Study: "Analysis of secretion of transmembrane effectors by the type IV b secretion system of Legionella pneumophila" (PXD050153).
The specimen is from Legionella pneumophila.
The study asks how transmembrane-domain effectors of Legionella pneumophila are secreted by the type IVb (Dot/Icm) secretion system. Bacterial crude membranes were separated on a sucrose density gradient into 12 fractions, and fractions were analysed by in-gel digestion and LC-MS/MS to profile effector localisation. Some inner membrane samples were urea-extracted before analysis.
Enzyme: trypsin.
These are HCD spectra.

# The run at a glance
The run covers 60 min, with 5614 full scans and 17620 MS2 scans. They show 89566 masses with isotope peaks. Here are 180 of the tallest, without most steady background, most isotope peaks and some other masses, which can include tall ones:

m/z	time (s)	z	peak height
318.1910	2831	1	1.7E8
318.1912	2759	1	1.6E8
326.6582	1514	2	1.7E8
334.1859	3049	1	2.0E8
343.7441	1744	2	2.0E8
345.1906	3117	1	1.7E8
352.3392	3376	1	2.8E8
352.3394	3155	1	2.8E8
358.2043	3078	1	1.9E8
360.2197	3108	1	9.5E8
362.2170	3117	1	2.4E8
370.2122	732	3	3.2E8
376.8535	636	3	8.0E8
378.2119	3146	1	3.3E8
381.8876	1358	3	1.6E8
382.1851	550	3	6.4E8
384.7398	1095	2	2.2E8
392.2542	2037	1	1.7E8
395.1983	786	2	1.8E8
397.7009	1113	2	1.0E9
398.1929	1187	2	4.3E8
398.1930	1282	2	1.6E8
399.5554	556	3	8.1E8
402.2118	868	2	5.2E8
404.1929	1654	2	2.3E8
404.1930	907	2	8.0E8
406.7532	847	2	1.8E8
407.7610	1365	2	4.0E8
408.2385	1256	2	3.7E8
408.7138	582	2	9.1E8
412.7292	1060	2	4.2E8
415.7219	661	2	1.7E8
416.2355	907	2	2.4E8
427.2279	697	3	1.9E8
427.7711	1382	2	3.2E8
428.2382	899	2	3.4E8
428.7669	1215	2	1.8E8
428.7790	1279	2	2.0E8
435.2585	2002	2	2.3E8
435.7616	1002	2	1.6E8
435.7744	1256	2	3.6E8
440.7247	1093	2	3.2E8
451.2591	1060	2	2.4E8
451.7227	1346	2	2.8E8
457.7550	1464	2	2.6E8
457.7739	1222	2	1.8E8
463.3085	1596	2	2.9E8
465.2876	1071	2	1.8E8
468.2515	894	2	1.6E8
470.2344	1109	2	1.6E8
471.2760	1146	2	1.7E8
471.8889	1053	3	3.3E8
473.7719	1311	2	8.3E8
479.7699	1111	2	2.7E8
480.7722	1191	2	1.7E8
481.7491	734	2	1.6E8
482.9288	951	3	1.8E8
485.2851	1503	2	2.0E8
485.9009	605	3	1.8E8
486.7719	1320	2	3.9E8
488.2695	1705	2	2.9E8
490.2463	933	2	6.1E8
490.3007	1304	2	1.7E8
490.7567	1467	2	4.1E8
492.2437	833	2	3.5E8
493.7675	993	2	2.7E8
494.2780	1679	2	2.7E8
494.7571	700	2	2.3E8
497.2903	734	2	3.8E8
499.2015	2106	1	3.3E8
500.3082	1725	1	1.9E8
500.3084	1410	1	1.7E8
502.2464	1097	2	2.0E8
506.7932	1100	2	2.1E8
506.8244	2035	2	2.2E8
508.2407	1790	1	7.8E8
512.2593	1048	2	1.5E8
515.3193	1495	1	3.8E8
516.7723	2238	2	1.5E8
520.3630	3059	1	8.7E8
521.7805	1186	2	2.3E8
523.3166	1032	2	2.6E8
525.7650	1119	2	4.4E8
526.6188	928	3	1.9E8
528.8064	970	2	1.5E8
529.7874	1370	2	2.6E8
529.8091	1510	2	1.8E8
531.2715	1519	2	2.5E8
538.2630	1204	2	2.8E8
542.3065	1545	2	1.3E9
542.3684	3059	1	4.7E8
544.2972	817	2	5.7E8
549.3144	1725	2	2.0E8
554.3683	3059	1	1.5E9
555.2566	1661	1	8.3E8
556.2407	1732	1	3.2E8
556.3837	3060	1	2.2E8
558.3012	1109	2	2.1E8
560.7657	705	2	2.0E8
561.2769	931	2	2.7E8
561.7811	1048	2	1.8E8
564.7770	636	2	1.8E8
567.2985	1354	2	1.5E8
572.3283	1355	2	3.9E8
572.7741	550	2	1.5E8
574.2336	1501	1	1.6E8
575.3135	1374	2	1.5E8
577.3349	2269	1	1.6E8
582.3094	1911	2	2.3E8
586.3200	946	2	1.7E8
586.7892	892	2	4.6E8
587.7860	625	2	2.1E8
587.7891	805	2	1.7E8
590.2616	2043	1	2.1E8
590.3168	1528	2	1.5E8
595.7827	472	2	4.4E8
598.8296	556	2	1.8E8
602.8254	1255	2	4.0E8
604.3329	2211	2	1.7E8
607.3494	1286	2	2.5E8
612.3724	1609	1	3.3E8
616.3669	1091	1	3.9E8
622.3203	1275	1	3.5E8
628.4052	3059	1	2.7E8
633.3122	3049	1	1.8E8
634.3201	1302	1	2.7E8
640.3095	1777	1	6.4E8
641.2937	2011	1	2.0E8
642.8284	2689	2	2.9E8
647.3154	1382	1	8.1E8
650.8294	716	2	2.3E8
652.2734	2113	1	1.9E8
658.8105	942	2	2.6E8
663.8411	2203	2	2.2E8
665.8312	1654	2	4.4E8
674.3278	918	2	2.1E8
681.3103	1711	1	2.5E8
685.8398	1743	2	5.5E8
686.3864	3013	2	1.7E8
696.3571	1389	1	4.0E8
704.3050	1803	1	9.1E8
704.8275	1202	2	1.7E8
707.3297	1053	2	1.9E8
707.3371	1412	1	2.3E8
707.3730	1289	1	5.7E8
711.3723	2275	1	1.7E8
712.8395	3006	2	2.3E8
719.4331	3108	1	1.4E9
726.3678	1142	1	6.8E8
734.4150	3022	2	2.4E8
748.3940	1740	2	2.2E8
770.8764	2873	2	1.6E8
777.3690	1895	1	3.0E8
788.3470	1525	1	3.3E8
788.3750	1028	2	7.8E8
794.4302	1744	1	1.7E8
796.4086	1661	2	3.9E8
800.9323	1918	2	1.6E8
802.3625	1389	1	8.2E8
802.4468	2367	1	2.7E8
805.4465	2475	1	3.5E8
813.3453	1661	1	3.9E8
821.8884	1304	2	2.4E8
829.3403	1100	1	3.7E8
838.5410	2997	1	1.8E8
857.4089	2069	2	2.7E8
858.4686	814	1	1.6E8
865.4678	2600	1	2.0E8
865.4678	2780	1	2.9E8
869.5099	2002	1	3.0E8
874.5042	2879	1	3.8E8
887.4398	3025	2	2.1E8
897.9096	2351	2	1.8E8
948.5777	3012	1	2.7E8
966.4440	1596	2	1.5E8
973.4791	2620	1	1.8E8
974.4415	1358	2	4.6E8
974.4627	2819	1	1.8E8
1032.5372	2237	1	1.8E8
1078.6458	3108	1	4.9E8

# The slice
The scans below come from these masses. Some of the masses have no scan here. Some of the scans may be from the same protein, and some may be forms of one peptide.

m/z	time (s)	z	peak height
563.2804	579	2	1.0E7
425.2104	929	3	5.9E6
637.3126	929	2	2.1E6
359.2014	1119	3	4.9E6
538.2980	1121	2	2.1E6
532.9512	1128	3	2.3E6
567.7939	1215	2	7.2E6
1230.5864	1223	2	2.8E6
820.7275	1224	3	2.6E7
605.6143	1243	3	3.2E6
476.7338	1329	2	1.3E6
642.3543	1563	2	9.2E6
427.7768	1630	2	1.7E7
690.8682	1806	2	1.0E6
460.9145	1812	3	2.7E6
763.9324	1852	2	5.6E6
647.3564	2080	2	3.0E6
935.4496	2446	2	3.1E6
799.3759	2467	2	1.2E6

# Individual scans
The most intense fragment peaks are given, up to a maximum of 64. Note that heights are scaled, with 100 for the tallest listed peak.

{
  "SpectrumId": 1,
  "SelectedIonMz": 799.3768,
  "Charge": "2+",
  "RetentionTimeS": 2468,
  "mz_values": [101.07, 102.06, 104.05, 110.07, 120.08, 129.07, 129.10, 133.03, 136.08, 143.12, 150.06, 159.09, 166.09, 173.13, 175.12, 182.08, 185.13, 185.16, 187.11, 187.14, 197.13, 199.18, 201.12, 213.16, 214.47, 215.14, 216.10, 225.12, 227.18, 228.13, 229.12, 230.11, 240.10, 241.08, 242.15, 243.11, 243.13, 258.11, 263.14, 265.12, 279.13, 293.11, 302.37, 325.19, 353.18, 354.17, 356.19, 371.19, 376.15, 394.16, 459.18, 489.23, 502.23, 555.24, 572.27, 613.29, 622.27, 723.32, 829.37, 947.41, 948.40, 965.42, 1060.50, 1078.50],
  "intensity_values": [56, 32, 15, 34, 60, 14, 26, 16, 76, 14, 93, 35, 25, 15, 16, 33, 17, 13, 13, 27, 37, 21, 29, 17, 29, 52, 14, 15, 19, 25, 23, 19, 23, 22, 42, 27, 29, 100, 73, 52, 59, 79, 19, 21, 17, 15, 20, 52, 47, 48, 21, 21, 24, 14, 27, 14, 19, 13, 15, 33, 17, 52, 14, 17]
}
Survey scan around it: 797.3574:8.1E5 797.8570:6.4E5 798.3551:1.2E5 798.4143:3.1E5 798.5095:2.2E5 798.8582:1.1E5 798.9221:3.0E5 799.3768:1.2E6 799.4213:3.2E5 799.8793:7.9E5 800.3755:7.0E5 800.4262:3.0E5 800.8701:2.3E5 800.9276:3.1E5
Fragment annotation:
y1 150.06
y2 263.14
b2 293.11
b3 394.16
b5 622.27
b6 723.32
b8 965.42
b9 1078.50
y4-H2O 502.23
b3-H2O 376.15
b4-H2O 489.23
b8-H2O 947.41
b8-NH3 948.40
b9-H2O 1060.50
a2 265.12
int. IQE-H2O 353.18
int. NQI 356.19
int. IQE 371.19
int. DTNQ 459.18
imm(Q) 101.07
imm(E) 102.06
imm(M) 104.05
imm(Y) 136.08
Peptide: YETIDTNQIQEIM 0.99
From: ATP-dependent zinc metalloprotease FtsH (ftsH, A0AAN5T7W4)

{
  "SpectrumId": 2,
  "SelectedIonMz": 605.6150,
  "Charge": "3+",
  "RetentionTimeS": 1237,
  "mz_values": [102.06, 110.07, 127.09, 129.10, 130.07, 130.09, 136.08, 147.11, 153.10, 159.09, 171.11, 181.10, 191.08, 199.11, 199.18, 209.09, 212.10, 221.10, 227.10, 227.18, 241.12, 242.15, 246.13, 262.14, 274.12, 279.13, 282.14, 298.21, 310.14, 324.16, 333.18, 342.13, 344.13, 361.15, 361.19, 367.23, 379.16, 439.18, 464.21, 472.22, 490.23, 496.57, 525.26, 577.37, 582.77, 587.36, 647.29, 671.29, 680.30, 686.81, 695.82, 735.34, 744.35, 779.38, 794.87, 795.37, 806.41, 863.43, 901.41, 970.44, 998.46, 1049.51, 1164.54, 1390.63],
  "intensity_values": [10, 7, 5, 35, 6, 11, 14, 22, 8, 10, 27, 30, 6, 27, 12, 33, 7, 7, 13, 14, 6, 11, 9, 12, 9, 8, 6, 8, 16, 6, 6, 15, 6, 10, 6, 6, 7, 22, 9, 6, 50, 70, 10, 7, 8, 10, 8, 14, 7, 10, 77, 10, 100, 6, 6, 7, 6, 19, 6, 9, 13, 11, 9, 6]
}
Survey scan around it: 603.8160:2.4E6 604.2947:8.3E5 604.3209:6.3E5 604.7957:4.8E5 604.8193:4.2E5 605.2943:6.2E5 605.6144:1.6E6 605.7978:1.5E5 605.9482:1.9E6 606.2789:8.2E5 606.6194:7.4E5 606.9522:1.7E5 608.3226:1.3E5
Fragment annotation:
y1 147.11
y2 262.14
y4 490.23
y7 806.41
y8 863.43
y9 1049.51
y9 2+ 525.26
y10 1164.54
y10 2+ 582.77
y11 2+ 647.29
y12 1390.63
y12 2+ 695.82
y13 2+ 744.35
y13 3+ 496.57
y14 2+ 794.87
b2 227.10
y1-H2O 129.10
y1-NH3 130.09
y4-H2O 472.22
y12-H2O 2+ 686.81
y13-H2O 2+ 735.34
b2-H2O 209.09
b3-H2O 310.14
a1 102.06
a2 199.11
int. PPE 324.16
int. PED 342.13
int. PMD 344.13
int. PPED 439.18
imm(W) 159.09
y14 2+ isotope 795.37
Peptide: EPTPPEDWGSTKPMDK 0.99
From: ATP-dependent zinc metalloprotease FtsH (ftsH, A0AAN5T7W4)

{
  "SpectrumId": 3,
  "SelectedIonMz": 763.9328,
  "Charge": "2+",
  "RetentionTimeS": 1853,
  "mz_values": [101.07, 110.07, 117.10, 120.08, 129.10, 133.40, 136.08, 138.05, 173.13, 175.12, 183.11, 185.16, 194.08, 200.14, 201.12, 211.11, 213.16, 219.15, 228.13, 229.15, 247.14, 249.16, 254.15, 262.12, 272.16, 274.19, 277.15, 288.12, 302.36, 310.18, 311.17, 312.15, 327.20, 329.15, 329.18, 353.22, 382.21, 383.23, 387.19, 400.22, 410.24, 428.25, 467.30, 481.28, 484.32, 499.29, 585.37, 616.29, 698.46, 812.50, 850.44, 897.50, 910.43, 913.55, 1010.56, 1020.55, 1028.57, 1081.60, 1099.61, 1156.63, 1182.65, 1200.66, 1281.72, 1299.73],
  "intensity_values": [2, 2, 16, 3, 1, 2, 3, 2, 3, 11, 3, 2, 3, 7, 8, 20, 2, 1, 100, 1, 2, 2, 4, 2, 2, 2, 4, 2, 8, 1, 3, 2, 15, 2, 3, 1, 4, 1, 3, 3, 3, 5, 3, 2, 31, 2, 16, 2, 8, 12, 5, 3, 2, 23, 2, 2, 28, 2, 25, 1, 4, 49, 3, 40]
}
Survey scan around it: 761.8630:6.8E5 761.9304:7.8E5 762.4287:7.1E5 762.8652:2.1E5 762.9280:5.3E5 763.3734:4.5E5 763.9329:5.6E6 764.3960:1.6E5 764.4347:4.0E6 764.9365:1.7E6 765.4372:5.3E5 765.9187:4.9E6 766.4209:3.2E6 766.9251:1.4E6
Fragment annotation:
y1 175.12
y2 274.19
y4 484.32
y5 585.37
y6 698.46
y7 812.50
y8 913.55
y9 1028.57
y10 1099.61
y11 1200.66
y12 1299.73
b2 228.13
b3 327.20
b4 428.25
b5 499.29
y4-NH3 467.30
y9-H2O 1010.56
y10-H2O 1081.60
y11-H2O 1182.65
y12-H2O 1281.72
b2-NH3 211.11
b3-NH3 310.18
b4-H2O 410.24
b5-H2O 481.28
a2 200.14
int. VT-CO 173.13
int. VT-H2O 183.11
int. LV-CO 185.16
int. VT 201.12
int. LV 213.16
int. VTA-H2O 254.15
int. VTA 272.16
int. TAD 288.12
int. QVT-H2O 311.17
int. QVT 329.18
int. VTAD 387.19
int. QVTA 400.22
imm(Q) 101.07
Peptide: VQVTADTNLTPLVR 0.99
From: DUF58 domain-containing protein (JBJ86_04010, A0AAN5PI40)

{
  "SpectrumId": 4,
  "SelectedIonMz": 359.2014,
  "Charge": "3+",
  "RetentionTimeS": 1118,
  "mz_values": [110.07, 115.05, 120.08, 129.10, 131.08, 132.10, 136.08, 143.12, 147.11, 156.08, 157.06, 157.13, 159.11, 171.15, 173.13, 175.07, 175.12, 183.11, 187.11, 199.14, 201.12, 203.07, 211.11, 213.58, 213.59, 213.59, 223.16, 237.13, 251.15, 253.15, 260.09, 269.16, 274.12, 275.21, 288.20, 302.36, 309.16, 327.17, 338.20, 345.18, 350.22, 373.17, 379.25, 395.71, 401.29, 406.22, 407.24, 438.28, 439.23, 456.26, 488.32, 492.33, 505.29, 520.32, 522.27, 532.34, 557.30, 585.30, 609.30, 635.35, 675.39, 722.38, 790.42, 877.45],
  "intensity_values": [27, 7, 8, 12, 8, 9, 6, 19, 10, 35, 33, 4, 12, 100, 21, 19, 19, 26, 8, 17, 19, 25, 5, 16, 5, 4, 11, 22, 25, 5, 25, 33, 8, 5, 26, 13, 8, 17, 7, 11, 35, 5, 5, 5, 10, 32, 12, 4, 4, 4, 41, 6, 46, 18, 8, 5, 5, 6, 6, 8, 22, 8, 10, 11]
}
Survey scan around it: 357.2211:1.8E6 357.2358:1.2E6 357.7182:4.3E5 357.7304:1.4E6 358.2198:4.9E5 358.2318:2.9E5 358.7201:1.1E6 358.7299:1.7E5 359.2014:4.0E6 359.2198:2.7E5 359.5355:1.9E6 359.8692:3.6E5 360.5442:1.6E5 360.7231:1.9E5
Fragment annotation:
y1 156.08
y2 269.16
y3 406.22
y4 505.29
y4 2+ 253.15
y6 675.39
y6 2+ 338.20
y7 790.42
y7 2+ 395.71
y8 877.45
y8 2+ 439.23
b2 199.14
y2-H2O 251.15
a2 171.15
int. SDG 260.09
int. IVH 350.22
int. SDGI 373.17
int. GIVH 407.24
imm(H) 110.07
Peptide: VVSDGIVHIH 0.99
From: Small ribosomal subunit protein uS11 (rpsK, Q5ZYM0)

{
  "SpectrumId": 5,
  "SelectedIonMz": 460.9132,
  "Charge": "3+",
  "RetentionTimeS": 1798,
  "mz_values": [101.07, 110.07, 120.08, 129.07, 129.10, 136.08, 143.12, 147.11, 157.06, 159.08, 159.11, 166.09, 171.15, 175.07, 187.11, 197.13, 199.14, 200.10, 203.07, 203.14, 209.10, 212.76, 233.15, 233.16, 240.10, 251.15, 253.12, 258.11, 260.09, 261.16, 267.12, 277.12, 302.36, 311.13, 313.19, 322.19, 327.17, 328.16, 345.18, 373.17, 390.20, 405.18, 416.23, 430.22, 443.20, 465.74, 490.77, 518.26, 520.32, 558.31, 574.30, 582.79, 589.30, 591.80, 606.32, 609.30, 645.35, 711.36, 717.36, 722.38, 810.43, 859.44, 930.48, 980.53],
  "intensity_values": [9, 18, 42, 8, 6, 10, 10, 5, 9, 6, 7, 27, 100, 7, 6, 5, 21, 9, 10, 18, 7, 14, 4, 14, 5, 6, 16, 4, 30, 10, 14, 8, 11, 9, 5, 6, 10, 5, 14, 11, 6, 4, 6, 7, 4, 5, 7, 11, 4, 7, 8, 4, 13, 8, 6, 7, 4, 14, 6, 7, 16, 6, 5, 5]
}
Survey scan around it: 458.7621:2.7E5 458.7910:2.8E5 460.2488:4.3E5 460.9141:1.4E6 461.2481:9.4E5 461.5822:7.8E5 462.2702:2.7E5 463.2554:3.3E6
Relative to scan 4, the neutral mass is about 305.14 Da heavier. The peaks in common include scan 4's b2. Moved by the same mass, divided by the ion's charge: that scan's y2 to 574.30 (y5 here), y3 to 711.36 (y6 here), y4 to 810.43 (y7 here), y6 to 980.53 (y9 here), y6 2+ to 490.77 (y9 2+ here).
Fragment annotation:
y1 166.09
y2 253.12
y5 574.30
y6 711.36
y7 810.43
y9 980.53
y9 2+ 490.77
y11 2+ 591.80
b2 199.14
y4-H2O 443.20
y11-H2O 2+ 582.79
a2 171.15
int. AS 159.08
int. VS-CO 159.11
int. SD-CO 175.07
int. VS 187.11
int. SD 203.07
int. HA 209.10
int. HI 251.15
int. SDG 260.09
int. IHA 322.19
int. SDGI 373.17
imm(H) 110.07
imm(F) 120.08
Peptide: VVSDGIVHIHASF 0.99
From: Small ribosomal subunit protein uS11 (rpsK, Q5ZYM0)

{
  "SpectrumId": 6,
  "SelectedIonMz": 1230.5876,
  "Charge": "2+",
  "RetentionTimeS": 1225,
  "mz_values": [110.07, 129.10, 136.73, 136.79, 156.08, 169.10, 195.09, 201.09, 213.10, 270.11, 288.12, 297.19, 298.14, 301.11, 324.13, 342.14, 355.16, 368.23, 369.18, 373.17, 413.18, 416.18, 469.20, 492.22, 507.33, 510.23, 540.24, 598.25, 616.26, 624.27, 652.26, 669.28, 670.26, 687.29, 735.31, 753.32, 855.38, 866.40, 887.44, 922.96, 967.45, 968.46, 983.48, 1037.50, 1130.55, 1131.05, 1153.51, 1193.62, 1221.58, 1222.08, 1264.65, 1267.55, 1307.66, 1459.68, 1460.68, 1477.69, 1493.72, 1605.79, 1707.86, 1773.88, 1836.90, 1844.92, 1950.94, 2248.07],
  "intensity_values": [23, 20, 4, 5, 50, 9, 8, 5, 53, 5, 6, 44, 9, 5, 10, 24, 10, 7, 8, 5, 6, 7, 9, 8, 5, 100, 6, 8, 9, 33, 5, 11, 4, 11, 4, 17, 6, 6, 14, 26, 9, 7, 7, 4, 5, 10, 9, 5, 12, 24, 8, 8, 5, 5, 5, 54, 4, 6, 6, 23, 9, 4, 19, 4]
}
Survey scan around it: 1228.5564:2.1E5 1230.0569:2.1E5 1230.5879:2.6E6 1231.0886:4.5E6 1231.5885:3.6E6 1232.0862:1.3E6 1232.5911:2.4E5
Fragment annotation:
y1 156.08
y2 213.10
y3 342.14
y4 413.18
y5 510.23
y6 624.27
y7 753.32
y8 866.40
y9 967.45
y11 1153.51
y12 1267.55
y14 1477.69
y15 1605.79
y17 1773.88
y17 2+ 887.44
y18 1844.92
y18 2+ 922.96
y20 2+ 1037.50
y22 2+ 1130.55
b2 201.09
b3 288.12
b6 616.26
b7 687.29
b9 855.38
b10 983.48
b12 1193.62
b13 1307.66
b15 1493.72
b17 1707.86
b18 1836.90
b19 1950.94
b22 2248.07
y2-H2O 195.09
y3-H2O 324.13
y5-H2O 492.22
y7-H2O 735.31
y14-H2O 1459.68
y14-NH3 1460.68
b3-H2O 270.11
b4-H2O 369.18
b6-H2O 598.25
b7-H2O 669.28
b7-NH3 670.26
prec-H2O 2+ 1221.58
prec-NH3 2+ 1222.08
int. AP 169.10
int. PAK 297.19
int. PAE 298.14
int. NDA 301.11
int. DAPA 355.16
int. APAK 368.23
int. SVND 416.18
int. PAKPI 507.33
imm(H) 110.07
y22 2+ isotope 1131.05
Peptide: AESVNDAPAKPINGETIENPAEGH 0.99
From: ATP-dependent zinc metalloprotease FtsH (ftsH, A0AAN5T7W4)

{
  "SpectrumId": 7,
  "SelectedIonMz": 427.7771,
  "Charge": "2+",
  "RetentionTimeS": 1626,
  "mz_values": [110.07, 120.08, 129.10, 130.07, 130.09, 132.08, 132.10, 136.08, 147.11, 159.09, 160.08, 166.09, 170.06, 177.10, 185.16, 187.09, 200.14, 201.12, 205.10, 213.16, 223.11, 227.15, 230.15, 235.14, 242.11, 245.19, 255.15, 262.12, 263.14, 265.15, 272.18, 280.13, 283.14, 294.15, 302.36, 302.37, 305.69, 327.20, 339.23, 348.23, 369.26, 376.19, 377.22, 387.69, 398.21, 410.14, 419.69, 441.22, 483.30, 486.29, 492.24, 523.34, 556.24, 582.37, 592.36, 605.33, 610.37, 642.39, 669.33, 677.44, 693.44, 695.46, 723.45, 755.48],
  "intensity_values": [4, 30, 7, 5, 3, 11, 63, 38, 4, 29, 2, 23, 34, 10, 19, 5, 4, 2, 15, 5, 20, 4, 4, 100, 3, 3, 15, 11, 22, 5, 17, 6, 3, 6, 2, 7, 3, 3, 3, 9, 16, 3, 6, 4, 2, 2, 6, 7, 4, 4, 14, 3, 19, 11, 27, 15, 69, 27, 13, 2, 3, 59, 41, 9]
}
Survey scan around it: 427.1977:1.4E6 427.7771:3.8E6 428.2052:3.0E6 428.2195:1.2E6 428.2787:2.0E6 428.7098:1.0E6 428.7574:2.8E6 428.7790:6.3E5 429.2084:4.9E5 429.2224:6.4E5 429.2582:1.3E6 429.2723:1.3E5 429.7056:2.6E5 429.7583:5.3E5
Fragment annotation:
y1 132.10
y2 245.19
y5 486.29
y6 642.39
y7 755.48
b2 213.16
b3 369.26
b5 523.34
b6 610.37
b6 2+ 305.69
b7 723.45
b6-H2O 592.36
a2 185.16
a6 582.37
a7 695.46
int. PGS 242.11
int. RPGS 398.21
Peptide: VIRPGSIL 0.99
From: DUF58 domain-containing protein (JBJ86_04010, A0AAN5PI40)

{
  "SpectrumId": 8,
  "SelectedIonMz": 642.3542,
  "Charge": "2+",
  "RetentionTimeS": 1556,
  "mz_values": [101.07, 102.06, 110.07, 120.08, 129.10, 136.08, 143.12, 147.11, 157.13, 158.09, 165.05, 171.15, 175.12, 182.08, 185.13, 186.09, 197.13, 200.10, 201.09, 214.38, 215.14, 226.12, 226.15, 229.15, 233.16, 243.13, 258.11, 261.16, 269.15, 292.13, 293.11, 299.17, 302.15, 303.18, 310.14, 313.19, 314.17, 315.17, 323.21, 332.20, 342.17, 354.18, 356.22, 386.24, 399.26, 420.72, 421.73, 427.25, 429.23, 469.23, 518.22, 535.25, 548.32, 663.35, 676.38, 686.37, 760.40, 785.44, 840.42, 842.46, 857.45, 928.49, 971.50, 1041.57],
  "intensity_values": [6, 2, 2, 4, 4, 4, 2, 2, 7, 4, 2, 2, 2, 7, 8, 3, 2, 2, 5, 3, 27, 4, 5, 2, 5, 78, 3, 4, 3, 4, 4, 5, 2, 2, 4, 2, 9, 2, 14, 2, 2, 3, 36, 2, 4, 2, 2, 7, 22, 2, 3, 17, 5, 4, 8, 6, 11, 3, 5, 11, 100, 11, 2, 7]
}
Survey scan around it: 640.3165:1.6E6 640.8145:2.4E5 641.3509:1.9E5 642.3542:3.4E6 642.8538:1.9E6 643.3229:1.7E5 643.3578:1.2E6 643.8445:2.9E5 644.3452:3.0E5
Fragment annotation:
y1 182.08
y2 310.14
y4 535.25
y5 663.35
y6 760.40
y7 857.45
y7 2+ 429.23
y8 928.49
y9 1041.57
b2 243.13
b3 356.22
b4 427.25
y2-H2O 292.13
y2-NH3 293.11
y4-NH3 518.22
y7-NH3 840.42
y7-NH3 2+ 420.72
a2 215.14
a4 399.26
int. LA-CO 157.13
int. LA 185.13
int. PQ 226.12
int. PK 226.15
int. ELA 314.17
int. PPK 323.21
int. PQQ 354.18
int. PPKPQ 548.32
int. PPKPQQ 676.38
imm(Q) 101.07
imm(E) 102.06
imm(Y) 136.08
Peptide: IELAPPKPQQY 0.99
From: DUF58 domain-containing protein (JBJ86_04010, A0AAN5PI40)

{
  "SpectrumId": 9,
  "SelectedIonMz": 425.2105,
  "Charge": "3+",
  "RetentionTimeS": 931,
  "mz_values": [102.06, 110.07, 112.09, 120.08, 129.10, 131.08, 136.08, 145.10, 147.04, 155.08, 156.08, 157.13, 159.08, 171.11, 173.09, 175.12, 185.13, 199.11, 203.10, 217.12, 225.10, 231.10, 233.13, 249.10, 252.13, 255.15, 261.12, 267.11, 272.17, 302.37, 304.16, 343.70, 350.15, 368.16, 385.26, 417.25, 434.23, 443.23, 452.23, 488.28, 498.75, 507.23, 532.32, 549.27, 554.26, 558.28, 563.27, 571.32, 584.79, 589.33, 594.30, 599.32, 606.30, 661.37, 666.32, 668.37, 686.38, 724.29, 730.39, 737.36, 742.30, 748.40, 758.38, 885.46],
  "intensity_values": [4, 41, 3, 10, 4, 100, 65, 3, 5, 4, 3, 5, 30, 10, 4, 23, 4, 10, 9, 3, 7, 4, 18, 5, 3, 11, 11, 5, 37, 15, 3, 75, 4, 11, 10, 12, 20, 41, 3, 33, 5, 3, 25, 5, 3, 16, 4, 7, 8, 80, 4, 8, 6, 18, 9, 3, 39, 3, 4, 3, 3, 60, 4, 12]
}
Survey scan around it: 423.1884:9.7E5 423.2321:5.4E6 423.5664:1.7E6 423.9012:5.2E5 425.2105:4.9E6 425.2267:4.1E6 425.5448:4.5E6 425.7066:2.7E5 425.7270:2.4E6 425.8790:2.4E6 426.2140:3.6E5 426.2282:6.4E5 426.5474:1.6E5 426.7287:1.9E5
Fragment annotation:
y1 175.12
y2 272.17
y3 385.26
y4 532.32
y5 661.37
y6 748.40
y7 885.46
y7 2+ 443.23
y9 2+ 558.28
b2 159.08
b7 742.30
y2-NH3 255.15
y6-H2O 730.39
y7-H2O 2+ 434.23
y8-H2O 2+ 498.75
y9-H2O 2+ 549.27
y10-H2O 2+ 584.79
b7-H2O 724.29
a2 131.08
int. AT-CO 145.10
int. AT-H2O 155.08
int. AT 173.09
int. TE-CO 203.10
int. HS 225.10
int. TE 231.10
int. EH-H2O 249.10
int. EH 267.11
int. TEH-H2O 350.15
int. TEH 368.16
imm(E) 102.06
imm(H) 110.07
imm(R-NH3) 112.09
imm(F) 120.08
Peptide: SATEHSEFIPR 0.99
From: DUF58 domain-containing protein (JBJ86_04010, A0AAN5PI40)

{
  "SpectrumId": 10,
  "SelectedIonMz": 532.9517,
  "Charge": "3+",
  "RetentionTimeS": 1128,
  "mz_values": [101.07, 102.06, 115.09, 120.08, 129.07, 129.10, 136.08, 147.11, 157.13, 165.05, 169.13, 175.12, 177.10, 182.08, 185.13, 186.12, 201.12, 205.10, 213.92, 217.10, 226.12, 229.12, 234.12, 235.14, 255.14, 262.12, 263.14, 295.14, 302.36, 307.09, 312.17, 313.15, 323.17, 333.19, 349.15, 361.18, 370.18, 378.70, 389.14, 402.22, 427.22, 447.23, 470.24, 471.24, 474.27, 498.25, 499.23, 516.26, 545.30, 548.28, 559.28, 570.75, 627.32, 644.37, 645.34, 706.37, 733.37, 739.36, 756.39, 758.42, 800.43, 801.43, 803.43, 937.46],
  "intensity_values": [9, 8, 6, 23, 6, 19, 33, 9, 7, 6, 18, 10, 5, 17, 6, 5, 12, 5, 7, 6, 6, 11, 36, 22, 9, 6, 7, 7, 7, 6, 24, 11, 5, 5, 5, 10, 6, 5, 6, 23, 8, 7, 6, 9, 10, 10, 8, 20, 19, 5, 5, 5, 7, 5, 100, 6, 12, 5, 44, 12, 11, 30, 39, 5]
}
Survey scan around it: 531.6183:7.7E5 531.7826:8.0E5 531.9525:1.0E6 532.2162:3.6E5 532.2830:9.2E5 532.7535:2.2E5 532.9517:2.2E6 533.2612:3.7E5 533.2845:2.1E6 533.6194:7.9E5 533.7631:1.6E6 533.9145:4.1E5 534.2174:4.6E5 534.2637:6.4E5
Fragment annotation: none
Peptide: not identified

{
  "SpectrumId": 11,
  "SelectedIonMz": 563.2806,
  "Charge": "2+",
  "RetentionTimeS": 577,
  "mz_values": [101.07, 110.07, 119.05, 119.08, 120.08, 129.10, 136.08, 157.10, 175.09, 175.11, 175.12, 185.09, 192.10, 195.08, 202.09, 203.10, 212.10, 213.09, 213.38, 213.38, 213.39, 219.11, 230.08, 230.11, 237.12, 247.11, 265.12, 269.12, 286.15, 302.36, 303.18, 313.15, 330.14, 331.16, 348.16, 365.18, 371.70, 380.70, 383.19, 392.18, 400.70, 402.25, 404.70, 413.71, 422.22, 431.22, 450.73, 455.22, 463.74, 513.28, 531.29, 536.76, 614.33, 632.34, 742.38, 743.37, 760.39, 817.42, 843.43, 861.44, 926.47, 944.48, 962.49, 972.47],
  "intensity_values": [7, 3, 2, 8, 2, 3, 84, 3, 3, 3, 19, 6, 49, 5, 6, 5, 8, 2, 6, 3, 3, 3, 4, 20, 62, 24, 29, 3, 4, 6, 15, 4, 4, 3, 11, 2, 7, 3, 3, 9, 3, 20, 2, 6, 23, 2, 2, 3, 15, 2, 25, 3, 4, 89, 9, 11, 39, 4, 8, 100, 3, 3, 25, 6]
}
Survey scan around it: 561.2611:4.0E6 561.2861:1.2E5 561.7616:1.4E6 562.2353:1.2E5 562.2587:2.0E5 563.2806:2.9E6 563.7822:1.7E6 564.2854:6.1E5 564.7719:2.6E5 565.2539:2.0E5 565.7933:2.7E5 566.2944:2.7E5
Fragment annotation:
y1 175.12
y2 303.18
y3 402.25
y4 531.29
y5 632.34
y6 760.39
y6 2+ 380.70
y7 861.44
y7 2+ 431.22
y8 962.49
b2 265.12
y2-NH3 286.15
y4-H2O 513.28
y5-H2O 614.33
y6-H2O 742.38
y6-NH3 743.37
y6-H2O 2+ 371.70
y7-H2O 843.43
y7-H2O 2+ 422.22
y8-H2O 944.48
b2-H2O 247.11
b3-H2O 348.16
a2 237.12
int. TT-CO 175.11
int. TT-H2O 185.09
int. TT 203.10
int. TQ-H2O 212.10
int. TQ 230.11
int. TTQ-H2O 313.15
int. TTQ 331.16
imm(Q) 101.07
imm(Y) 136.08
Peptide: YTTQTEVQR 0.99
From: DUF58 domain-containing protein (JBJ86_04010, A0AAN5PI40)

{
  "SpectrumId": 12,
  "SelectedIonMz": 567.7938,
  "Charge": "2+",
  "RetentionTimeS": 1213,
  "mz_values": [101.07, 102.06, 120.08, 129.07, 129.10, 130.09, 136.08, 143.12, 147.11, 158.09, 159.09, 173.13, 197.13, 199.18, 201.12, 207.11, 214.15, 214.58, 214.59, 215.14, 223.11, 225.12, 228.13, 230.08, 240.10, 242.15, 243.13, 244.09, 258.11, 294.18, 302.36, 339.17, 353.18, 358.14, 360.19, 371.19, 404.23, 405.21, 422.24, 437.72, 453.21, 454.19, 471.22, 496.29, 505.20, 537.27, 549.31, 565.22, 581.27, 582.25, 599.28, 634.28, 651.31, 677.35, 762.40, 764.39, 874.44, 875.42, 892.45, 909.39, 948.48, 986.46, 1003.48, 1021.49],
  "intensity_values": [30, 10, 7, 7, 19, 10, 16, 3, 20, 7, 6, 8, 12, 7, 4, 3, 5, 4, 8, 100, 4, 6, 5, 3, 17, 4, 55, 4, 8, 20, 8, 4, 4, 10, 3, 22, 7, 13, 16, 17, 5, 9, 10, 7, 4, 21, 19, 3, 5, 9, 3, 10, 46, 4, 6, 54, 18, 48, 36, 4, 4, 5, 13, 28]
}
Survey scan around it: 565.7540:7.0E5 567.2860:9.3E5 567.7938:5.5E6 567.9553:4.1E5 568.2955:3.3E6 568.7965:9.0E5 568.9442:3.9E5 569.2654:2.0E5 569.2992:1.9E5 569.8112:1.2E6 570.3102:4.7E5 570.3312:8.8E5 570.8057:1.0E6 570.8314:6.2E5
Fragment annotation:
y1 147.11
y2 294.18
y3 422.24
y4 537.27
y5 651.31
y6 764.39
y7 892.45
y8 1021.49
b2 243.13
b3 371.19
y1-H2O 129.10
y1-NH3 130.09
y3-H2O 404.23
y3-NH3 405.21
y5-NH3 634.28
y7-H2O 874.44
y7-NH3 875.42
y7-H2O 2+ 437.72
y8-H2O 1003.48
b2-H2O 225.12
b3-H2O 353.18
a2 215.14
int. QL-CO 214.15
int. LN 228.13
int. ND 230.08
int. EQ-H2O 240.10
int. QL 242.15
int. DQ 244.09
int. EQ 258.11
int. NDQ 358.14
int. QLND 471.22
int. NDQF 505.20
imm(Q) 101.07
imm(E) 102.06
imm(F) 120.08
Peptide: IEQLNDQFK 0.99
From: DUF58 domain-containing protein (JBJ86_04010, A0AAN5PI40)

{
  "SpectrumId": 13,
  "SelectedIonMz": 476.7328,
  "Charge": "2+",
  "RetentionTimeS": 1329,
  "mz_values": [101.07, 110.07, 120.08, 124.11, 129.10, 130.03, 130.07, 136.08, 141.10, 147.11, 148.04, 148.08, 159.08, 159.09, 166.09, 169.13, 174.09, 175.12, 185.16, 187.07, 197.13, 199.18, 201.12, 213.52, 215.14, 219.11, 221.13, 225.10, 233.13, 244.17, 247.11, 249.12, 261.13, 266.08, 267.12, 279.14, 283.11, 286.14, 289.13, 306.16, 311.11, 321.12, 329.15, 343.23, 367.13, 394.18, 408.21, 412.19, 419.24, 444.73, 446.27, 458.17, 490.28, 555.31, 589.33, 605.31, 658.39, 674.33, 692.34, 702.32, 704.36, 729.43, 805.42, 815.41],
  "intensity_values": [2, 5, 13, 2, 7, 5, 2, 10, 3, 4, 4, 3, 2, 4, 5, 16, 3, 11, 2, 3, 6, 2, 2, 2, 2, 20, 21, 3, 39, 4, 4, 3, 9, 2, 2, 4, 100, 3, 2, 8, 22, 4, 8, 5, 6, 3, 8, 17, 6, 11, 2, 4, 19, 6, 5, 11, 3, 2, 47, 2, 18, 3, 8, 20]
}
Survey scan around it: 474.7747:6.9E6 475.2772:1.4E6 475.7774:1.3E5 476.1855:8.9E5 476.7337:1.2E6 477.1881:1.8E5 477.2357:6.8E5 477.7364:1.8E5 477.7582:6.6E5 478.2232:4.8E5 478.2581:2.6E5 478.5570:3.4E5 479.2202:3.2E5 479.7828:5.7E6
Fragment annotation:
y1 175.12
y2 306.16
y3 419.24
y4 490.28
y5 605.31
y6 692.34
y7 805.42
b2 261.13
y2-NH3 289.13
y6-H2O 674.33
b2-CH4SO 197.13
a2 233.13
prec-CH4SO 2+ 444.73
Peptide: M(+15.99)LSDALMR 0.99
From: DUF58 domain-containing protein (JBJ86_04010, A0AAN5PI40)

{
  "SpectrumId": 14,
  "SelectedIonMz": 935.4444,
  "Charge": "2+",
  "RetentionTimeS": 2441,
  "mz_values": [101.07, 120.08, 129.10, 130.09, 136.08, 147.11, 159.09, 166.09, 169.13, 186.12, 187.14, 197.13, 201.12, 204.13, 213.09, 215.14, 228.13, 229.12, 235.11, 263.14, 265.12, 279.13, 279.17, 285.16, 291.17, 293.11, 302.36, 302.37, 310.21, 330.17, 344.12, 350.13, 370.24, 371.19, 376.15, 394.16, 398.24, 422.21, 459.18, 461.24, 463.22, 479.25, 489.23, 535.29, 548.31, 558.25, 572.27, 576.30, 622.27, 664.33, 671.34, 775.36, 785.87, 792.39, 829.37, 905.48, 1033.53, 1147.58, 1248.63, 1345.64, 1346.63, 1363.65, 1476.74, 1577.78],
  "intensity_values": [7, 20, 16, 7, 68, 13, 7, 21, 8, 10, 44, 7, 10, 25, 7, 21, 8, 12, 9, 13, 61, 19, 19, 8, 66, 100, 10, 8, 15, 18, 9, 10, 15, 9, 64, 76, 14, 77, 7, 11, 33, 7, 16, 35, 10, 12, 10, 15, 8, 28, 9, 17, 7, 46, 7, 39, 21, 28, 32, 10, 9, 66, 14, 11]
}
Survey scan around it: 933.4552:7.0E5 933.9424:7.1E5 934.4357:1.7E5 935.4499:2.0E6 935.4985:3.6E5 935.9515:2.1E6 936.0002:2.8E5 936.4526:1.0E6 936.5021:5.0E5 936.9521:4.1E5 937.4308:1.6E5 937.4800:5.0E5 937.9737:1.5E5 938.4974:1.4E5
Against scan 1, this peptide measures about 272.14 Da heavier. The peaks in common include scan 1's b2, b3 and b5. Moved by the same mass: that scan's y2 to 535.29 (y5 here).
Fragment annotation:
y1 147.11
y2 204.13
y3 291.17
y4 422.21
y5 535.29
y6 664.33
y7 792.39
y8 905.48
y9 1033.53
y10 1147.58
y11 1248.63
y12 1363.65
y13 1476.74
y14 1577.78
b2 293.11
b3 394.16
b5 622.27
y1-H2O 129.10
y1-NH3 130.09
y2-H2O 186.12
y7-NH3 775.36
y12-H2O 1345.64
y12-NH3 1346.63
b3-H2O 376.15
b4-H2O 489.23
a2 265.12
int. TI-CO 187.14
int. TI-H2O 197.13
int. ID-CO 201.12
int. TI 215.14
int. ID 229.12
int. TID 330.17
int. IQE 371.19
int. DTNQ 459.18
imm(Q) 101.07
imm(Y) 136.08
Peptide: YETIDTNQIQEIMSGK 0.90
From: ATP-dependent zinc metalloprotease FtsH (ftsH, A0AAN5T7W4)

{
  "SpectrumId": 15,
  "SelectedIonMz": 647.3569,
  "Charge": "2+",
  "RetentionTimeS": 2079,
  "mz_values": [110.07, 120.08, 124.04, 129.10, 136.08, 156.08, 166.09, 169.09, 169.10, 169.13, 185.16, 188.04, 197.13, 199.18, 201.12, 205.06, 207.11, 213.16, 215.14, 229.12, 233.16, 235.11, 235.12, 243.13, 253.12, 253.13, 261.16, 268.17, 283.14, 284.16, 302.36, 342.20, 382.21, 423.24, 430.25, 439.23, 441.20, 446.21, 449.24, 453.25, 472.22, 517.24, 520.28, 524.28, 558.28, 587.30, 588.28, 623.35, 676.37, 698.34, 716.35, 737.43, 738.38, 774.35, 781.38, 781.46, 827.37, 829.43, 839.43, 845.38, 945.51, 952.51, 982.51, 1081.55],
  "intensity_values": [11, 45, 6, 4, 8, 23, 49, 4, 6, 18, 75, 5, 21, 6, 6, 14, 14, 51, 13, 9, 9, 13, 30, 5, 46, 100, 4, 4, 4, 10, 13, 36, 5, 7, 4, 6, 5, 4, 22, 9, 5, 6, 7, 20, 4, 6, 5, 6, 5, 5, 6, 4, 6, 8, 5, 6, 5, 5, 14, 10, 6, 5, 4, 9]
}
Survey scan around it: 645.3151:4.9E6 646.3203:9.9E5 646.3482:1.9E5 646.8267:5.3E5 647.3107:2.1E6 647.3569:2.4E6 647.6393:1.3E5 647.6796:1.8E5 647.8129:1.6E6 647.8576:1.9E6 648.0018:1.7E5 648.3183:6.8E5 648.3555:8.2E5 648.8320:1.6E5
Fragment annotation:
y1 156.08
y2 253.13
y4 423.24
y5 524.28
y6 623.35
y7 738.38
y8 839.43
y9 952.51
y10 1081.55
b2 213.16
b3 342.20
y2-H2O 235.12
a2 185.16
int. IT-H2O 197.13
int. VT 201.12
int. IT 215.14
int. VE 229.12
int. EI 243.13
int. GIP 268.17
imm(H) 110.07
Peptide: IVEITDVTGIPH 0.99
From: Small ribosomal subunit protein uS11 (rpsK, Q5ZYM0)

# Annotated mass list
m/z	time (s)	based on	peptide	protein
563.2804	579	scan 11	YTTQTEVQR	DUF58 domain-containing protein (A0AAN5PI40)
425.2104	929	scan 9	SATEHSEFIPR	DUF58 domain-containing protein (A0AAN5PI40)
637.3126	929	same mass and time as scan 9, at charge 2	SATEHSEFIPR	DUF58 domain-containing protein (A0AAN5PI40)
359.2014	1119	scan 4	VVSDGIVHIH	rpsK
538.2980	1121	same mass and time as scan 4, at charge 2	VVSDGIVHIH	rpsK
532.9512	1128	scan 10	no label	-
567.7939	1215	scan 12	IEQLNDQFK	DUF58 domain-containing protein (A0AAN5PI40)
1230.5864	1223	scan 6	AESVNDAPAKPINGETIENPAEGH	ftsH
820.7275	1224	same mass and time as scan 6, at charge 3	AESVNDAPAKPINGETIENPAEGH	ftsH
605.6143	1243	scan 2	EPTPPEDWGSTKPMDK	ftsH
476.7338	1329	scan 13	M(+15.99)LSDALMR	DUF58 domain-containing protein (A0AAN5PI40)
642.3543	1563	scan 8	IELAPPKPQQY	DUF58 domain-containing protein (A0AAN5PI40)
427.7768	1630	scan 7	VIRPGSIL	DUF58 domain-containing protein (A0AAN5PI40)
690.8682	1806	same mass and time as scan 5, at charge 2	VVSDGIVHIHASF	rpsK
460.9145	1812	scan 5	VVSDGIVHIHASF	rpsK
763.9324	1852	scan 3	VQVTADTNLTPLVR	DUF58 domain-containing protein (A0AAN5PI40)
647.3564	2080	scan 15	IVEITDVTGIPH	rpsK
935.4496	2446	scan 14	YETIDTNQIQEIMSGK	ftsH
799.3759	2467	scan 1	YETIDTNQIQEIM	ftsH

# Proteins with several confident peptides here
- Scans 1, 2, 6 and 14: 4 peptides of ATP-dependent zinc metalloprotease FtsH (ftsH, A0AAN5T7W4). These scans cover residues 584-639 of its 639 residues.
- Scans 3, 7, 8, 9, 11, 12 and 13: 7 peptides of DUF58 domain-containing protein (JBJ86_04010, A0AAN5PI40). These scans cover residues 133-143, 159-167, 173-180, 184-191, 226-236, 266-274 and 281-294 of its 303 residues.
- Scans 4, 5 and 15: 3 peptides of Small ribosomal subunit protein uS11 (rpsK, Q5ZYM0). These scans cover residues 18-30 and 110-121 of its 132 residues.